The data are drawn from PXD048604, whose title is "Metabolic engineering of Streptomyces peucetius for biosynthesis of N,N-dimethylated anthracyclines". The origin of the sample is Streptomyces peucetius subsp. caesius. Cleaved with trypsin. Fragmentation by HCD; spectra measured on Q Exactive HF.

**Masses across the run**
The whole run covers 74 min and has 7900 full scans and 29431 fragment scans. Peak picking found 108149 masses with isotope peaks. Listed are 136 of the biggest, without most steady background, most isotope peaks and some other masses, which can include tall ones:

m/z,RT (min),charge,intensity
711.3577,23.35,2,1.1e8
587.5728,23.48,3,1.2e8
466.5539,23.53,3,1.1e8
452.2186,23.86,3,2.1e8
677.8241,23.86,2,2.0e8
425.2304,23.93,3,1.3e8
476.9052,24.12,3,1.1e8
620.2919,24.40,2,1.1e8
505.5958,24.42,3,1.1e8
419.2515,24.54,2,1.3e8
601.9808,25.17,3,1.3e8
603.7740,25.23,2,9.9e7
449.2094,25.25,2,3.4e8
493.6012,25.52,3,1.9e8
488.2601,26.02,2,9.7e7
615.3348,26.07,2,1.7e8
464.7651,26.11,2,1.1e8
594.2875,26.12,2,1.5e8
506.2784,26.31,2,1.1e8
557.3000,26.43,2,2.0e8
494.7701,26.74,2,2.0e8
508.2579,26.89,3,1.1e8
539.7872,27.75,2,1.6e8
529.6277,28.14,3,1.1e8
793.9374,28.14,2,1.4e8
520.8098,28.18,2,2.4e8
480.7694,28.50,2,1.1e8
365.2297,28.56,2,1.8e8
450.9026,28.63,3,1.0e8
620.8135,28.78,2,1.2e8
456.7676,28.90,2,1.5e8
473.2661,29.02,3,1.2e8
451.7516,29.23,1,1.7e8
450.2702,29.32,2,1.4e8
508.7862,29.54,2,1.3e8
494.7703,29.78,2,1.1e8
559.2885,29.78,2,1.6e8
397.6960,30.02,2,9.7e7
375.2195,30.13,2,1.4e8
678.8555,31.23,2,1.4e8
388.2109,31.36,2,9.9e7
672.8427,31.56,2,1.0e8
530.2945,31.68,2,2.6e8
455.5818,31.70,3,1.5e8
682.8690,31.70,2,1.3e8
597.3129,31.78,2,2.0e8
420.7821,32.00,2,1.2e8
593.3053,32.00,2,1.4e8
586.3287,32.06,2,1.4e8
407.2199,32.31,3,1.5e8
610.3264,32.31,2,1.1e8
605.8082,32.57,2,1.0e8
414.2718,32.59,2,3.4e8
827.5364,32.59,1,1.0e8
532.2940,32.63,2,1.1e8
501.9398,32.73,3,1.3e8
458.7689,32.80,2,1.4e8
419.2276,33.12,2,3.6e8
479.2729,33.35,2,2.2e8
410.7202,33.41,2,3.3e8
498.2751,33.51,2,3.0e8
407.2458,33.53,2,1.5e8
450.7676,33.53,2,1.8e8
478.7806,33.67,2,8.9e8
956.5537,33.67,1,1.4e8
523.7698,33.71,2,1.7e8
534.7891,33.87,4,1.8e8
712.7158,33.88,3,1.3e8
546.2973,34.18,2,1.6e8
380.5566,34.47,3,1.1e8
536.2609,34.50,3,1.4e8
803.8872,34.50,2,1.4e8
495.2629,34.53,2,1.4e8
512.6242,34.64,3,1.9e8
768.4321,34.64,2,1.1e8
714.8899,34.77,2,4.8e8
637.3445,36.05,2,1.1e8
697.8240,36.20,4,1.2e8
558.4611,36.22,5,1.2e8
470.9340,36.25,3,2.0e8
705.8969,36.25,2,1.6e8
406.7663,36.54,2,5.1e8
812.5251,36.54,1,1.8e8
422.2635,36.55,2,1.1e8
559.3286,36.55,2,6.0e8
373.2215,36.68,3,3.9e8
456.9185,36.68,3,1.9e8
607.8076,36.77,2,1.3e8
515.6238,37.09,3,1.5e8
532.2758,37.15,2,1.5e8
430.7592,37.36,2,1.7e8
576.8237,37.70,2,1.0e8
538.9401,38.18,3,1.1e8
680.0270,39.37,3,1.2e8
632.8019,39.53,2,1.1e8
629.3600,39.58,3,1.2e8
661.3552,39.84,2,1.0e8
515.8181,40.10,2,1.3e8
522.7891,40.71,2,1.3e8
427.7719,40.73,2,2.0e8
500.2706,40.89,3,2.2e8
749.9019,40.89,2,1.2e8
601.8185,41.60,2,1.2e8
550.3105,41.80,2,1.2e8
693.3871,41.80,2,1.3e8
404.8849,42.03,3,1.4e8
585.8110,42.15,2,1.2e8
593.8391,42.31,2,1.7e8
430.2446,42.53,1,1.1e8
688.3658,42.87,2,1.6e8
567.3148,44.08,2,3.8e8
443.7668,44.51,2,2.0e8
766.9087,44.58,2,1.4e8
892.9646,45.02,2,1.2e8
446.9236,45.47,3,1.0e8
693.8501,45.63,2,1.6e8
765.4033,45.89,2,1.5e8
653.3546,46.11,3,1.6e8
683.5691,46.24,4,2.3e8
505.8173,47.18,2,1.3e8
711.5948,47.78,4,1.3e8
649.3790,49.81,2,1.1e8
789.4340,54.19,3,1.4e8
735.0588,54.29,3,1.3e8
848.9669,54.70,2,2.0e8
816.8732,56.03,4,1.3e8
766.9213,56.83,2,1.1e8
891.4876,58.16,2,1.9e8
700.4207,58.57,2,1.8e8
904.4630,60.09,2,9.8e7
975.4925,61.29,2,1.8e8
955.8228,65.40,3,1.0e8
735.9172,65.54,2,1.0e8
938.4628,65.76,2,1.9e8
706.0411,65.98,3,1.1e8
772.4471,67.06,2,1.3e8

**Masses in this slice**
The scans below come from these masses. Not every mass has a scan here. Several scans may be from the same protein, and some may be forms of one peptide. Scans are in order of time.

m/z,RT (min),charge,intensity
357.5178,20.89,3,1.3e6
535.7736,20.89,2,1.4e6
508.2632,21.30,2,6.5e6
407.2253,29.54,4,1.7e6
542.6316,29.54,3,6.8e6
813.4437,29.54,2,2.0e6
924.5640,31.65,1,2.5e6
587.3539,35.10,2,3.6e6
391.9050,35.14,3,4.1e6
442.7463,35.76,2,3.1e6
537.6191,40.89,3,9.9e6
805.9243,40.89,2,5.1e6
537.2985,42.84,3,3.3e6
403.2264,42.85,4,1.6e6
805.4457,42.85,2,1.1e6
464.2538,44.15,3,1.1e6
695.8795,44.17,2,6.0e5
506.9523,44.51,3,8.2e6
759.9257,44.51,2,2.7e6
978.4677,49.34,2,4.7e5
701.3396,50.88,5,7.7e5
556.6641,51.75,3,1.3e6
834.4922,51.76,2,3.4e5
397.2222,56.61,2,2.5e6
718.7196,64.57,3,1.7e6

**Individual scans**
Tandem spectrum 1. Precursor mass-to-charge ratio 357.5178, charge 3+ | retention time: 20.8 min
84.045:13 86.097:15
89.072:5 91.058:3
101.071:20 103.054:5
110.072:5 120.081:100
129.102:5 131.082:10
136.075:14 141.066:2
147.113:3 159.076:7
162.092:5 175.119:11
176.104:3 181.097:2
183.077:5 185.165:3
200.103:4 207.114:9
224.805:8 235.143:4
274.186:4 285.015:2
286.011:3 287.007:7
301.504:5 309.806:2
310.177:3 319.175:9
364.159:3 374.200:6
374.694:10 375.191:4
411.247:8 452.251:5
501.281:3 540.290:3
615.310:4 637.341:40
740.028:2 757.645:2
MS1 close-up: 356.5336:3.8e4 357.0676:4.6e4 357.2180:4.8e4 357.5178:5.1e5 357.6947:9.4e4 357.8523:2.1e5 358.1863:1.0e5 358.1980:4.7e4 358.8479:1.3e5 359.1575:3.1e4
Peptide call: FSAQPEHVR
Confidence in the match: 98%
What each peak is: 175.119: y1 | 274.186: y2 | 411.247: y3 | 540.290: y4 | 637.341: y5 | 319.175: y5++ | 374.200: y6-H2O++ | 374.694: y6-NH3++ | 207.114: a2 | 131.082: int. SA-CO | 141.066: int. SA-H2O | 159.076: int. SA | 200.103: int. AQ | 364.159: int. PEH | 84.045: imm(E-H2O) | 101.071: imm(Q) | 110.072: imm(H) | 120.081: imm(F)

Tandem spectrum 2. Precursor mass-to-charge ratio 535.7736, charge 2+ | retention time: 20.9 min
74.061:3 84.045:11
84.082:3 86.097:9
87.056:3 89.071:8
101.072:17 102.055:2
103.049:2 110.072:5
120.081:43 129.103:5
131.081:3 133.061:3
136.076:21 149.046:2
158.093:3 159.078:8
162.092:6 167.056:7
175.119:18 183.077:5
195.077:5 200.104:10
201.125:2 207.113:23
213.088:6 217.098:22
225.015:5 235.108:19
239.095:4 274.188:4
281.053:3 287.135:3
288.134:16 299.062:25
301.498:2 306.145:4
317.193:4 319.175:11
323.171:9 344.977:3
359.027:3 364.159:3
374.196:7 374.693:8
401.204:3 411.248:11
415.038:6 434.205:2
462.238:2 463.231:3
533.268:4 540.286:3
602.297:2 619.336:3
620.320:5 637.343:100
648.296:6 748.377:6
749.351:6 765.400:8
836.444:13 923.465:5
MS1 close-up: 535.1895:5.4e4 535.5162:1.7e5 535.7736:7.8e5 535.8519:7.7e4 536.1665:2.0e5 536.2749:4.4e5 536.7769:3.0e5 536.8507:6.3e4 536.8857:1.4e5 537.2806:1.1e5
Same neutral mass as scan 1, in a different charge state and at about the same time. The peaks in common include that scan's y1, y2, y3, y4, y5 and y5++.
Peptide call: FSAQPEHVR
Confidence in the match: 99%
What each peak is: 175.119: y1 | 274.188: y2 | 411.248: y3 | 540.286: y4 | 637.343: y5 | 319.175: y5++ | 765.400: y6 | 836.444: y7 | 923.465: y8 | 462.238: y8++ | 235.108: b2 | 306.145: b3 | 434.205: b4 | 158.093: y1-NH3 | 619.336: y5-H2O | 620.320: y5-NH3 | 748.377: y6-NH3 | 374.196: y6-H2O++ | 374.693: y6-NH3++ | 217.098: b2-H2O | 288.134: b3-H2O | 207.113: a2 | 131.081: int. SA-CO | 159.078: int. SA | 200.104: int. AQ | 287.135: int. SAQ | 364.159: int. PEH | 463.231: int. PEHV | 84.045: imm(E-H2O) | 101.072: imm(Q) | 102.055: imm(E) | 110.072: imm(H) | 120.081: imm(F)

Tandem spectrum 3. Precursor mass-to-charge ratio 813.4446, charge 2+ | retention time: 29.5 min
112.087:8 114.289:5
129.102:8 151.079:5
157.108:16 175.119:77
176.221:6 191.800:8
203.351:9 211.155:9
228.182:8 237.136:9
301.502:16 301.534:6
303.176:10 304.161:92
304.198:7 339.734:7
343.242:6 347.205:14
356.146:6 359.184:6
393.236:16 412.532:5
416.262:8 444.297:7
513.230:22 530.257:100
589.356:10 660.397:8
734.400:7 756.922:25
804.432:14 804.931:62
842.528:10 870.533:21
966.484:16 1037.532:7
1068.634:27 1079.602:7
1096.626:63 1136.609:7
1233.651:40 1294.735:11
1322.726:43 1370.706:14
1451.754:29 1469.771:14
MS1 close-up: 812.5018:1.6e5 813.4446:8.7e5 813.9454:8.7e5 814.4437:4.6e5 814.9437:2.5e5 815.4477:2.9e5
Peptide call: RVHPVAPLPEPEER
Confidence in the match: 99%
What each peak is: 175.119: y1 | 304.161: y2 | 530.257: y4 | 966.484: y8 | 1037.532: y9 | 1136.609: y10 | 1233.651: y11 | 1370.706: y12 | 1469.771: y13 | 393.236: b3 | 589.356: b5 | 660.397: b6 | 870.533: b8 | 1096.626: b10 | 1322.726: b12 | 1451.754: b13 | 157.108: y1-H2O | 513.230: y4-NH3 | 1079.602: b10-NH3 | 228.182: a2 | 1068.634: a10 | 1294.735: a12 | 804.432: parent-H2O++ | 804.931: parent-NH3++ | 237.136: int. VH | 356.146: int. EPE | 112.087: imm(R-NH3)

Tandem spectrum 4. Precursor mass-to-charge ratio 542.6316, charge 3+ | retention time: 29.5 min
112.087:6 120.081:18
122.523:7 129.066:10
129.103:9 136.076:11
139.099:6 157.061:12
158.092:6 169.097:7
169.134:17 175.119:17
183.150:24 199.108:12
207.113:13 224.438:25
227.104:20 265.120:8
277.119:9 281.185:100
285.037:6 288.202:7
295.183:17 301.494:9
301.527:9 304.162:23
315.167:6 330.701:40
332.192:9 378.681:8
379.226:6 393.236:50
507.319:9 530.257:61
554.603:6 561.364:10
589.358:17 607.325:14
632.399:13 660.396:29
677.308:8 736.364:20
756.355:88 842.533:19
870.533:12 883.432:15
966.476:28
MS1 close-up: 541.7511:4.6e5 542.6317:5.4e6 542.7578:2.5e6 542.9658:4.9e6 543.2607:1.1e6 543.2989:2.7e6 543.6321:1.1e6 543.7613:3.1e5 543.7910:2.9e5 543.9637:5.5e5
Same neutral mass as scan 3, in a different charge state and at about the same time. Recurring here: that scan's b3, b5, b6, b8, y1, y2 and y4.
Peptide call: RVHPVAPLPEPEER
Confidence in the match: 99%
What each peak is: 175.119: y1 | 304.162: y2 | 530.257: y4 | 756.355: y6 | 378.681: y6++ | 393.236: b3 | 589.358: b5 | 295.183: b5++ | 660.396: b6 | 330.701: b6++ | 379.226: b7++ | 870.533: b8 | 158.092: y1-NH3 | 561.364: a5 | 632.399: a6 | 842.533: a8 | 169.097: int. AP | 199.108: int. PE-CO | 227.104: int. PE | 112.087: imm(R-NH3)

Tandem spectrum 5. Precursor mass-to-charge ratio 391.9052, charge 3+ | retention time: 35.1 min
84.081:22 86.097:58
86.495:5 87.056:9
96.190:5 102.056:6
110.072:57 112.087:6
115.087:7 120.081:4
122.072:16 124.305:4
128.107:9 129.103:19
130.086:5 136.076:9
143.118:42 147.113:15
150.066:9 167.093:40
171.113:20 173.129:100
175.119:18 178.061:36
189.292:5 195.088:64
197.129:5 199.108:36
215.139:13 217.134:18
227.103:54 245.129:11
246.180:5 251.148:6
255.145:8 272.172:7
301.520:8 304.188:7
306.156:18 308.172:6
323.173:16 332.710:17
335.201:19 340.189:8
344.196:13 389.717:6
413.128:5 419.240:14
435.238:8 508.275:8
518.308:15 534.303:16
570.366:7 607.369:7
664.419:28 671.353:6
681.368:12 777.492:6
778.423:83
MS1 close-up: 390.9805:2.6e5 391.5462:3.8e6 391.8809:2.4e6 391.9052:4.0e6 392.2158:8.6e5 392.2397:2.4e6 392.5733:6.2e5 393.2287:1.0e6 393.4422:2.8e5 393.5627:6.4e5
Peptide call: VAPEIPAHIVK
Confidence in the match: 99%
What each peak is: 147.113: y1 | 246.180: y2 | 664.419: y6 | 332.710: y6++ | 777.492: y7 | 335.201: y9+++ | 171.113: b2 | 129.103: y1-H2O | 130.086: y1-NH3 | 143.118: a2 | 306.156: int. PAH | 340.189: int. PEI | 419.240: int. IPAH | 508.275: int. PEIPA | 518.308: int. PAHIV | 84.081: imm(K-NH3) | 86.097: imm(L/I) | 102.056: imm(E) | 110.072: imm(H)
Another precursor seems to contribute: SIGHPFVYPR (3+), giving 175.119: y1 | 272.172: y2 | 435.238: y3 | 534.303: y4 | 681.368: y5 | 778.423: y6

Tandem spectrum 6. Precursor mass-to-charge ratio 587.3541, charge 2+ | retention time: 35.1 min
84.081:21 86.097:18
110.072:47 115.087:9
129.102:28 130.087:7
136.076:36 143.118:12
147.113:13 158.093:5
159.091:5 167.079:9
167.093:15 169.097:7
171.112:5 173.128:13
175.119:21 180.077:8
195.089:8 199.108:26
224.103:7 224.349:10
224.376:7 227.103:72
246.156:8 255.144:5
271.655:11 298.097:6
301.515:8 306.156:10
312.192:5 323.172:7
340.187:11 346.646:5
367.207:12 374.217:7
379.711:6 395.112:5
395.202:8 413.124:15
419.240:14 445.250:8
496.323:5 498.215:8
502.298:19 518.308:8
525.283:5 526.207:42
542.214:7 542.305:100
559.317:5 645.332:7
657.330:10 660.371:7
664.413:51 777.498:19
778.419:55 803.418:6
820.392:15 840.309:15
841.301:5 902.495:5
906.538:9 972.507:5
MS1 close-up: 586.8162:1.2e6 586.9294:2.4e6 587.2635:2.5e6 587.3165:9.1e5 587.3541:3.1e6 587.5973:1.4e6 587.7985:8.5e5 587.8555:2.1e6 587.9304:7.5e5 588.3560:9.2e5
Same neutral mass as scan 5, at another charge and at about the same time. Recurring here: scan 5's b2, y1, y6 and y7.
Peptide call: VAPEIPAHIVK
Confidence in the match: 99%
What each peak is: 147.113: y1 | 496.323: y4 | 664.413: y6 | 777.498: y7 | 906.538: y8 | 502.298: y9++ | 171.112: b2 | 129.102: y1-H2O | 130.087: y1-NH3 | 660.371: b7-H2O | 143.118: a2 | 306.156: int. PAH | 340.187: int. PEI | 419.240: int. IPAH | 518.308: int. PAHIV | 645.332: int. PEIPAH | 84.081: imm(K-NH3) | 86.097: imm(L/I) | 110.072: imm(H)

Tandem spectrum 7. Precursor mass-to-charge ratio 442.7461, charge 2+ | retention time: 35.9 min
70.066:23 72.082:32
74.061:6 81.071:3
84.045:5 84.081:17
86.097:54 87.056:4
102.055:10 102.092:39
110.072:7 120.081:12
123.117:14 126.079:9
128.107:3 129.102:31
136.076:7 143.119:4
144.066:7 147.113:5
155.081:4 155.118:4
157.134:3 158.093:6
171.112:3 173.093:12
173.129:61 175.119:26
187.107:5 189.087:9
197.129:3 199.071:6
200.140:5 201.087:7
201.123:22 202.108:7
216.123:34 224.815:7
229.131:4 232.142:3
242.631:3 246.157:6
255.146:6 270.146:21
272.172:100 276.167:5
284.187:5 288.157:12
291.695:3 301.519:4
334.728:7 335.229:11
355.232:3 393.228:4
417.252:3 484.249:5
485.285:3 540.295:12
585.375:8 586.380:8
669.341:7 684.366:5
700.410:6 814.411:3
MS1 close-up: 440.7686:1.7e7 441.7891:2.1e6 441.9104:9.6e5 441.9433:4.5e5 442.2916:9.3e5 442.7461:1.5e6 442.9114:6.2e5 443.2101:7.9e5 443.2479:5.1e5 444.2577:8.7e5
Peptide call: SLSIPDPR
Confidence in the match: 99%
What each peak is: 175.119: y1 | 272.172: y2 | 484.249: y4 | 242.631: y4++ | 684.366: y6 | 201.123: b2 | 288.157: b3 | 158.093: y1-NH3 | 255.146: y2-NH3 | 270.146: b3-H2O | 173.129: a2 | 70.066: imm(P) | 86.097: imm(L/I)

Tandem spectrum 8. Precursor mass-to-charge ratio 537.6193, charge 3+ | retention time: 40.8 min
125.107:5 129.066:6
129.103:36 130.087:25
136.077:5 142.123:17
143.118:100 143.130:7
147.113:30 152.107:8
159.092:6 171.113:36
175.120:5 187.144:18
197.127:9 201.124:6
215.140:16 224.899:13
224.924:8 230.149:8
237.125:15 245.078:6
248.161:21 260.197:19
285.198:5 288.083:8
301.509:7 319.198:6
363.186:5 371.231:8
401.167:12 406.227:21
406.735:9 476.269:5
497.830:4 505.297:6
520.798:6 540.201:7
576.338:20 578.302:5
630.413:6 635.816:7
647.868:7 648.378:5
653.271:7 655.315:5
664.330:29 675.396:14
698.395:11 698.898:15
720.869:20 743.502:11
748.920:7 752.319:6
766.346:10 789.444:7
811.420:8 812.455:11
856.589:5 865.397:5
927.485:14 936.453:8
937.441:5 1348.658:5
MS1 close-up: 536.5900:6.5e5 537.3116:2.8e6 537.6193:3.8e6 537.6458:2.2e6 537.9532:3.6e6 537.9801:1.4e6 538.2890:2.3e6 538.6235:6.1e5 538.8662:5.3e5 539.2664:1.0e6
Peptide call: AVLGDDLDHVAVSATK
Confidence in the match: 99%
What each peak is: 147.113: y1 | 248.161: y2 | 319.198: y3 | 406.227: y4 | 505.297: y5 | 576.338: y6 | 675.396: y7 | 812.455: y8 | 406.735: y8++ | 927.485: y9 | 520.798: y10++ | 578.302: y11++ | 635.816: y12++ | 664.330: y13++ | 720.869: y14++ | 171.113: b2 | 936.453: b9 | 129.103: y1-H2O | 130.087: y1-NH3 | 230.149: y2-H2O | 655.315: y13-H2O++ | 143.118: a2 | 288.083: int. GDD | 401.167: int. LGDD

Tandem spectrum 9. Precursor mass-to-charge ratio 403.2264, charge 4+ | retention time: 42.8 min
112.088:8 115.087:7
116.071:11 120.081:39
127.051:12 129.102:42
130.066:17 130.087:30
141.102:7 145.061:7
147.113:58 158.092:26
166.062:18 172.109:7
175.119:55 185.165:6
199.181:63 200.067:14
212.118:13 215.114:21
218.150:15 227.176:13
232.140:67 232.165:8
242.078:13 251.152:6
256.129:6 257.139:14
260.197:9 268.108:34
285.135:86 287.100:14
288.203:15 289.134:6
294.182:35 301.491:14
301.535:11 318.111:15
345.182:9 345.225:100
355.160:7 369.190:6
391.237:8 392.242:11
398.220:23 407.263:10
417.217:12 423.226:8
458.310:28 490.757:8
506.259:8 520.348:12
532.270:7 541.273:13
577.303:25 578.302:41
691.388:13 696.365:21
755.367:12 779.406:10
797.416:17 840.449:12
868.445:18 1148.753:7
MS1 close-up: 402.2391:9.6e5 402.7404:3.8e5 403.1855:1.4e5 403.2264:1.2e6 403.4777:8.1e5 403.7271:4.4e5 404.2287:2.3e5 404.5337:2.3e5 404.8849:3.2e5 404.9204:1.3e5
Peptide call: FHLVDRPDTALLGR
Confidence in the match: 99%
What each peak is: 175.119: y1 | 232.140: y2 | 345.225: y3 | 458.310: y4 | 285.135: b2 | 398.220: b3 | 490.757: b8++ | 541.273: b9++ | 158.092: y1-NH3 | 215.114: y2-NH3 | 532.270: b9-H2O++ | 257.139: a2 | 369.190: int. DRP | 112.088: imm(R-NH3) | 120.081: imm(F)

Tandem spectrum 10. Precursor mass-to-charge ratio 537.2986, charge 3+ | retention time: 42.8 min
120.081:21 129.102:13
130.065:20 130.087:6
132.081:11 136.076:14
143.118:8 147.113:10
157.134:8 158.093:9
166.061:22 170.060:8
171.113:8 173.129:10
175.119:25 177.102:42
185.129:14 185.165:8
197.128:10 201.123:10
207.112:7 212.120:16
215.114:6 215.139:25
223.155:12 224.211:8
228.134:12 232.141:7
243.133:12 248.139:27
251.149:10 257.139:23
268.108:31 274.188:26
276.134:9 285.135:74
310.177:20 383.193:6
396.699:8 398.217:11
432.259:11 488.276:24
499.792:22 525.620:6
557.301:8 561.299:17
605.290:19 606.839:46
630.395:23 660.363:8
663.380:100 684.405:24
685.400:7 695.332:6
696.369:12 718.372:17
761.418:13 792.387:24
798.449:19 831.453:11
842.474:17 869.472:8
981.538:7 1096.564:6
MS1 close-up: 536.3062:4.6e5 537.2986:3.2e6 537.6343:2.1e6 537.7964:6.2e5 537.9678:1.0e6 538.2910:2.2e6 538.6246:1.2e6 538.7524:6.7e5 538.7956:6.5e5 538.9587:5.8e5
The same neutral mass as scan 9, in a different charge state and at about the same time. Shared peaks include that scan's b2, b3, y1 and y2.
Peptide call: FHLVDRPDTALLGR
Confidence in the match: 99%
What each peak is: 175.119: y1 | 232.141: y2 | 630.395: y6 | 842.474: y8 | 499.792: y9++ | 557.301: y10++ | 606.839: y11++ | 663.380: y12++ | 488.276: y13+++ | 285.135: b2 | 398.217: b3 | 158.093: y1-NH3 | 215.114: y2-NH3 | 257.139: a2 | 120.081: imm(F)

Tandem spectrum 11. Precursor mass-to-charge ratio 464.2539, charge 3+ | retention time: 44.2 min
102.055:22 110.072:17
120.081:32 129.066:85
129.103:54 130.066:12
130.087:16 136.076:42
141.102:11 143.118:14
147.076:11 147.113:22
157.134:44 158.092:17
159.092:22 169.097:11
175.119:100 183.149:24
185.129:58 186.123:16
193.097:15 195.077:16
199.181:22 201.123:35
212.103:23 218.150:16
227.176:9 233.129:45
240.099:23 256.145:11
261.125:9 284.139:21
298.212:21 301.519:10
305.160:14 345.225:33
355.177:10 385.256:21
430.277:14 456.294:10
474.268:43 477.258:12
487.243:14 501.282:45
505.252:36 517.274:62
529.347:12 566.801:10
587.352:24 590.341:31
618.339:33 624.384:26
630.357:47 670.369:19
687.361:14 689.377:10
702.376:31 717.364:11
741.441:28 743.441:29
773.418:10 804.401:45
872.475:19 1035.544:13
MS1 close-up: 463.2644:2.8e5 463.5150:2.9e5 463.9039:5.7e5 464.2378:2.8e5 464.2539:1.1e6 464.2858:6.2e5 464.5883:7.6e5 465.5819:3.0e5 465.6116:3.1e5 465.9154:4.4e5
Peptide call: RFGGSLADLEAVR
Confidence in the match: 99%
What each peak is: 175.119: y1 | 345.225: y3 | 474.268: y4 | 587.352: y5 | 702.376: y6 | 773.418: y7 | 505.252: b5 | 618.339: b6 | 689.377: b7 | 804.401: b8 | 158.092: y1-NH3 | 487.243: b5-H2O | 477.258: a5 | 590.341: a6 | 102.055: imm(E) | 120.081: imm(F)
Another precursor seems to contribute: EQPYGKWPWAK (3+), giving 147.113: y1 | 218.150: y2 | 501.282: y4 | 687.361: y5 | 872.475: y7 | 1035.544: y8

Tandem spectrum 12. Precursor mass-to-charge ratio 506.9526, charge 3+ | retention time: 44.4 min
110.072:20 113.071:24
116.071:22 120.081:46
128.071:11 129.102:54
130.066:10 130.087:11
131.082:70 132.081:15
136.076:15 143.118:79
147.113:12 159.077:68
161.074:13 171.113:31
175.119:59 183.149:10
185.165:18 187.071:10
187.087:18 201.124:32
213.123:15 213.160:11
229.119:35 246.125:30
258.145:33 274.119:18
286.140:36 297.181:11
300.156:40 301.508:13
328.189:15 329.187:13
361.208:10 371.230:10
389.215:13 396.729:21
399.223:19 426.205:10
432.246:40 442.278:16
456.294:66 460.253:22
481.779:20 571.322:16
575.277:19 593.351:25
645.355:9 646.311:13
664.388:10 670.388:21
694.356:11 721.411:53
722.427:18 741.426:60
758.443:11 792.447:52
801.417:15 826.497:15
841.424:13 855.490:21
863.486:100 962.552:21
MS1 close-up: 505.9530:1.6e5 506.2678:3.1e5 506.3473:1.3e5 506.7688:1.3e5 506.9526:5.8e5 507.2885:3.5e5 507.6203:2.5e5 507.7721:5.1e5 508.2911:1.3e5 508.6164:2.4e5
Peptide call: SAVADLVAAGAHPALR
Confidence in the match: 99%
What each peak is: 175.119: y1 | 456.294: y4 | 593.351: y5 | 297.181: y5++ | 664.388: y6 | 721.411: y7 | 361.208: y7++ | 792.447: y8 | 396.729: y8++ | 863.486: y9 | 432.246: y9++ | 962.552: y10 | 481.779: y10++ | 159.077: b2 | 258.145: b3 | 329.187: b4 | 426.205: b5-H2O | 131.082: a2 | 143.118: int. AV-CO | 171.113: int. AV | 185.165: int. LV-CO | 187.071: int. AD | 201.124: int. DL-CO | 213.160: int. LV | 229.119: int. DL | 286.140: int. VAD | 300.156: int. ADL | 328.189: int. DLV | 399.223: int. VADL | 110.072: imm(H)

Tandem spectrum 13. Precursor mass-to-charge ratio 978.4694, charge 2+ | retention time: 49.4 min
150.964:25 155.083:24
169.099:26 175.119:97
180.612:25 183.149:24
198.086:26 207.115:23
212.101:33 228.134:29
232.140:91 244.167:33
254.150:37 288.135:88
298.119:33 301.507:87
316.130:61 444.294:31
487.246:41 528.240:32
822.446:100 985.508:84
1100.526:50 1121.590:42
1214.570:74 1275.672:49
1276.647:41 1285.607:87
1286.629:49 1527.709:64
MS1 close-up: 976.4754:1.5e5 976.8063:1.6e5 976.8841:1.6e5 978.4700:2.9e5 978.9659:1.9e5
Peptide call: EWINQANDYGGTYLVGR
Confidence in the match: 99%
What each peak is: 175.119: y1 | 232.140: y2 | 444.294: y4 | 822.446: y8 | 985.508: y9 | 1100.526: y10 | 1214.570: y11 | 1285.607: y12 | 1527.709: y14 | 316.130: b2 | 298.119: b2-H2O | 288.135: a2 | 228.134: int. IN

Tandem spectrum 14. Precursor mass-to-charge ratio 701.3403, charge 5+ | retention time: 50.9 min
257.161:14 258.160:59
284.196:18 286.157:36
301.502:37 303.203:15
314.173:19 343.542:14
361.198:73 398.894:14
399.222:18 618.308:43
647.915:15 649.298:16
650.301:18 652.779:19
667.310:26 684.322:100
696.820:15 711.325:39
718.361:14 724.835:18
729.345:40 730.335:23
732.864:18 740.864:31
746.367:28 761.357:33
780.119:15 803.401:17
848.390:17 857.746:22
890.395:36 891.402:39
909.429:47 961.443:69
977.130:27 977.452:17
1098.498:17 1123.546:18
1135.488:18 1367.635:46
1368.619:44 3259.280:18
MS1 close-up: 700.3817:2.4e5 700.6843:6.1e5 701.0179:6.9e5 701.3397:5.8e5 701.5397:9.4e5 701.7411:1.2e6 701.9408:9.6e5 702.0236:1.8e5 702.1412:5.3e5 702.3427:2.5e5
Peptide call: unassigned

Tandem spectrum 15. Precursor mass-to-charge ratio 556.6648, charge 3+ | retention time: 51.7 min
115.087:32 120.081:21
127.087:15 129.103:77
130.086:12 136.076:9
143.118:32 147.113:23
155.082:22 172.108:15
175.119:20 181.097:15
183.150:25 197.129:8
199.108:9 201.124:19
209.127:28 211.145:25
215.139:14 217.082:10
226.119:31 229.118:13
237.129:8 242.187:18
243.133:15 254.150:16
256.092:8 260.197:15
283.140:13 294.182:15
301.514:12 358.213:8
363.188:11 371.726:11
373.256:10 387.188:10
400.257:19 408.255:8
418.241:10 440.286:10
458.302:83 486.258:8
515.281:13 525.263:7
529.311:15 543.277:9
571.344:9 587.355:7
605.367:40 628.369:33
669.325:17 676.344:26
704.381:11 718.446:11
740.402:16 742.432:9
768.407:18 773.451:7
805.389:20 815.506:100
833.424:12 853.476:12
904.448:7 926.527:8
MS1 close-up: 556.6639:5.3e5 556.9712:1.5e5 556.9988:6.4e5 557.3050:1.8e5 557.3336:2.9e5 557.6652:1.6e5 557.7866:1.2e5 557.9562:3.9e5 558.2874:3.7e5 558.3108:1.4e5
Peptide call: IKTDIGPQPLFPTLK
Confidence in the match: 99%
What each peak is: 147.113: y1 | 260.197: y2 | 458.302: y4 | 605.367: y5 | 718.446: y6 | 815.506: y7 | 408.255: y7++ | 242.187: b2 | 571.344: b5 | 628.369: b6 | 853.476: b8 | 129.103: y1-H2O | 130.086: y1-NH3 | 440.286: y4-H2O | 587.355: y5-H2O | 294.182: y5-H2O++ | 926.527: y8-NH3 | 418.241: b8-H2O++ | 283.140: int. GPQ | 358.213: int. PLF | 387.188: int. TDIG | 120.081: imm(F)

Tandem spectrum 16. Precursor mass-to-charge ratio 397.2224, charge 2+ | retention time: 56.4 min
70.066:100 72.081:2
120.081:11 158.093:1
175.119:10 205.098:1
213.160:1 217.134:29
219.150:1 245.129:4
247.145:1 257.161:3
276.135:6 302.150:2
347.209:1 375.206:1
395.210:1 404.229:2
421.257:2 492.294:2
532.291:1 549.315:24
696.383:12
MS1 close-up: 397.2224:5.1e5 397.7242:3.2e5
Peptide call: IMGFGLR
Confidence in the match: 45%
Other candidates: something else - 55%
What each peak is: 175.119: y1 | 492.294: y4 | 549.315: y5 | 245.129: b2 | 302.150: b3 | 158.093: y1-NH3 | 532.291: y5-NH3 | 375.206: int. GFGL | 120.081: imm(F)

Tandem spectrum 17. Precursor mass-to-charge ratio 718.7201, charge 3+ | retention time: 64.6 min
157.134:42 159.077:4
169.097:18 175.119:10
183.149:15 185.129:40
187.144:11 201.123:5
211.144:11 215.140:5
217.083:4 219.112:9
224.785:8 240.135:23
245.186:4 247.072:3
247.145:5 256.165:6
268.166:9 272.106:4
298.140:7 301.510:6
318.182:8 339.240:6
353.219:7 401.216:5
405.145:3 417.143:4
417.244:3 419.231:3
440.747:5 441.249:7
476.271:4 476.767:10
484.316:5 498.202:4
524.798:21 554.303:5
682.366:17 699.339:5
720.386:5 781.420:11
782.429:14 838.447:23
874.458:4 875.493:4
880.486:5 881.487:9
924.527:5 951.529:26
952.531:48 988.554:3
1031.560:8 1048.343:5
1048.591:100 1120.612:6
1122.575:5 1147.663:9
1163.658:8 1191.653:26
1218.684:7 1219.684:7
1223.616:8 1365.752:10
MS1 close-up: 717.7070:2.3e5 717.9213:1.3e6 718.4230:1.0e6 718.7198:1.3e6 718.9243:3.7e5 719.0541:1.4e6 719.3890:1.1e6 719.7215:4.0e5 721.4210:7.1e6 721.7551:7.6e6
Peptide call: ALASMDTVFAVPLGVGAHLER
Confidence in the match: 99%
What each peak is: 175.119: y1 | 417.244: y3 | 554.303: y4 | 682.366: y6 | 781.420: y7 | 838.447: y8 | 951.529: y9 | 476.271: y9++ | 1048.591: y10 | 524.798: y10++ | 1147.663: y11 | 1218.684: y12 | 1365.752: y13 | 185.129: b2 | 256.165: b3 | 1031.560: y10-NH3 | 157.134: a2 | 159.077: int. AS | 183.149: int. PL-CO | 201.123: int. TV | 211.144: int. PL | 217.083: int. DT | 219.112: int. FA | 247.072: int. MD | 247.145: int. VF | 268.166: int. AVP | 318.182: int. VFA | 405.145: int. ASMD | 419.231: int. TVFA | 1219.684: y12 iso1

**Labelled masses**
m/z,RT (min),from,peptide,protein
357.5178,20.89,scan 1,FSAQPEHVR,ATP-binding protein (A0ABY6I979)
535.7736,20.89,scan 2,FSAQPEHVR,ATP-binding protein (A0ABY6I979)
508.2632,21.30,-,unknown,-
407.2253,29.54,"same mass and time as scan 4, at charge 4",RVHPVAPLPEPEER,-
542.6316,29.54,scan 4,RVHPVAPLPEPEER,-
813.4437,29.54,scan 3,RVHPVAPLPEPEER,-
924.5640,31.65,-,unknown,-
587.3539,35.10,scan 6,VAPEIPAHIVK,trpC
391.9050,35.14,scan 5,VAPEIPAHIVK,trpC
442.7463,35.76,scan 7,SLSIPDPR,-
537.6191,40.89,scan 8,AVLGDDLDHVAVSATK,-
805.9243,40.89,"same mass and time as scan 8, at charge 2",AVLGDDLDHVAVSATK,-
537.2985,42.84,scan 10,FHLVDRPDTALLGR,-
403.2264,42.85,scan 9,FHLVDRPDTALLGR,-
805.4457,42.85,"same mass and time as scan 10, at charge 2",FHLVDRPDTALLGR,-
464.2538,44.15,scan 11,RFGGSLADLEAVR,trpC
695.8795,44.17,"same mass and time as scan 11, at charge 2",RFGGSLADLEAVR,trpC
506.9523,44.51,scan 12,SAVADLVAAGAHPALR,trpC
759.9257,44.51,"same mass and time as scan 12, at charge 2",SAVADLVAAGAHPALR,trpC
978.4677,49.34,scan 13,EWINQANDYGGTYLVGR,-
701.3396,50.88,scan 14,unknown,-
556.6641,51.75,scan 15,IKTDIGPQPLFPTLK,-
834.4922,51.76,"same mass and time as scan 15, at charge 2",IKTDIGPQPLFPTLK,-
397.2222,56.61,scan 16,IMGFGLR (only a guess),-
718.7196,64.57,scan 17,ALASMDTVFAVPLGVGAHLER,-

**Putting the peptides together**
- Scans 5, 6, 11 and 12: 3 peptides of Indole-3-glycerol phosphate synthase (trpC, A0ABY6I6V4). These scans cover residues 94-106, 203-213 and 250-265 of its 269 residues.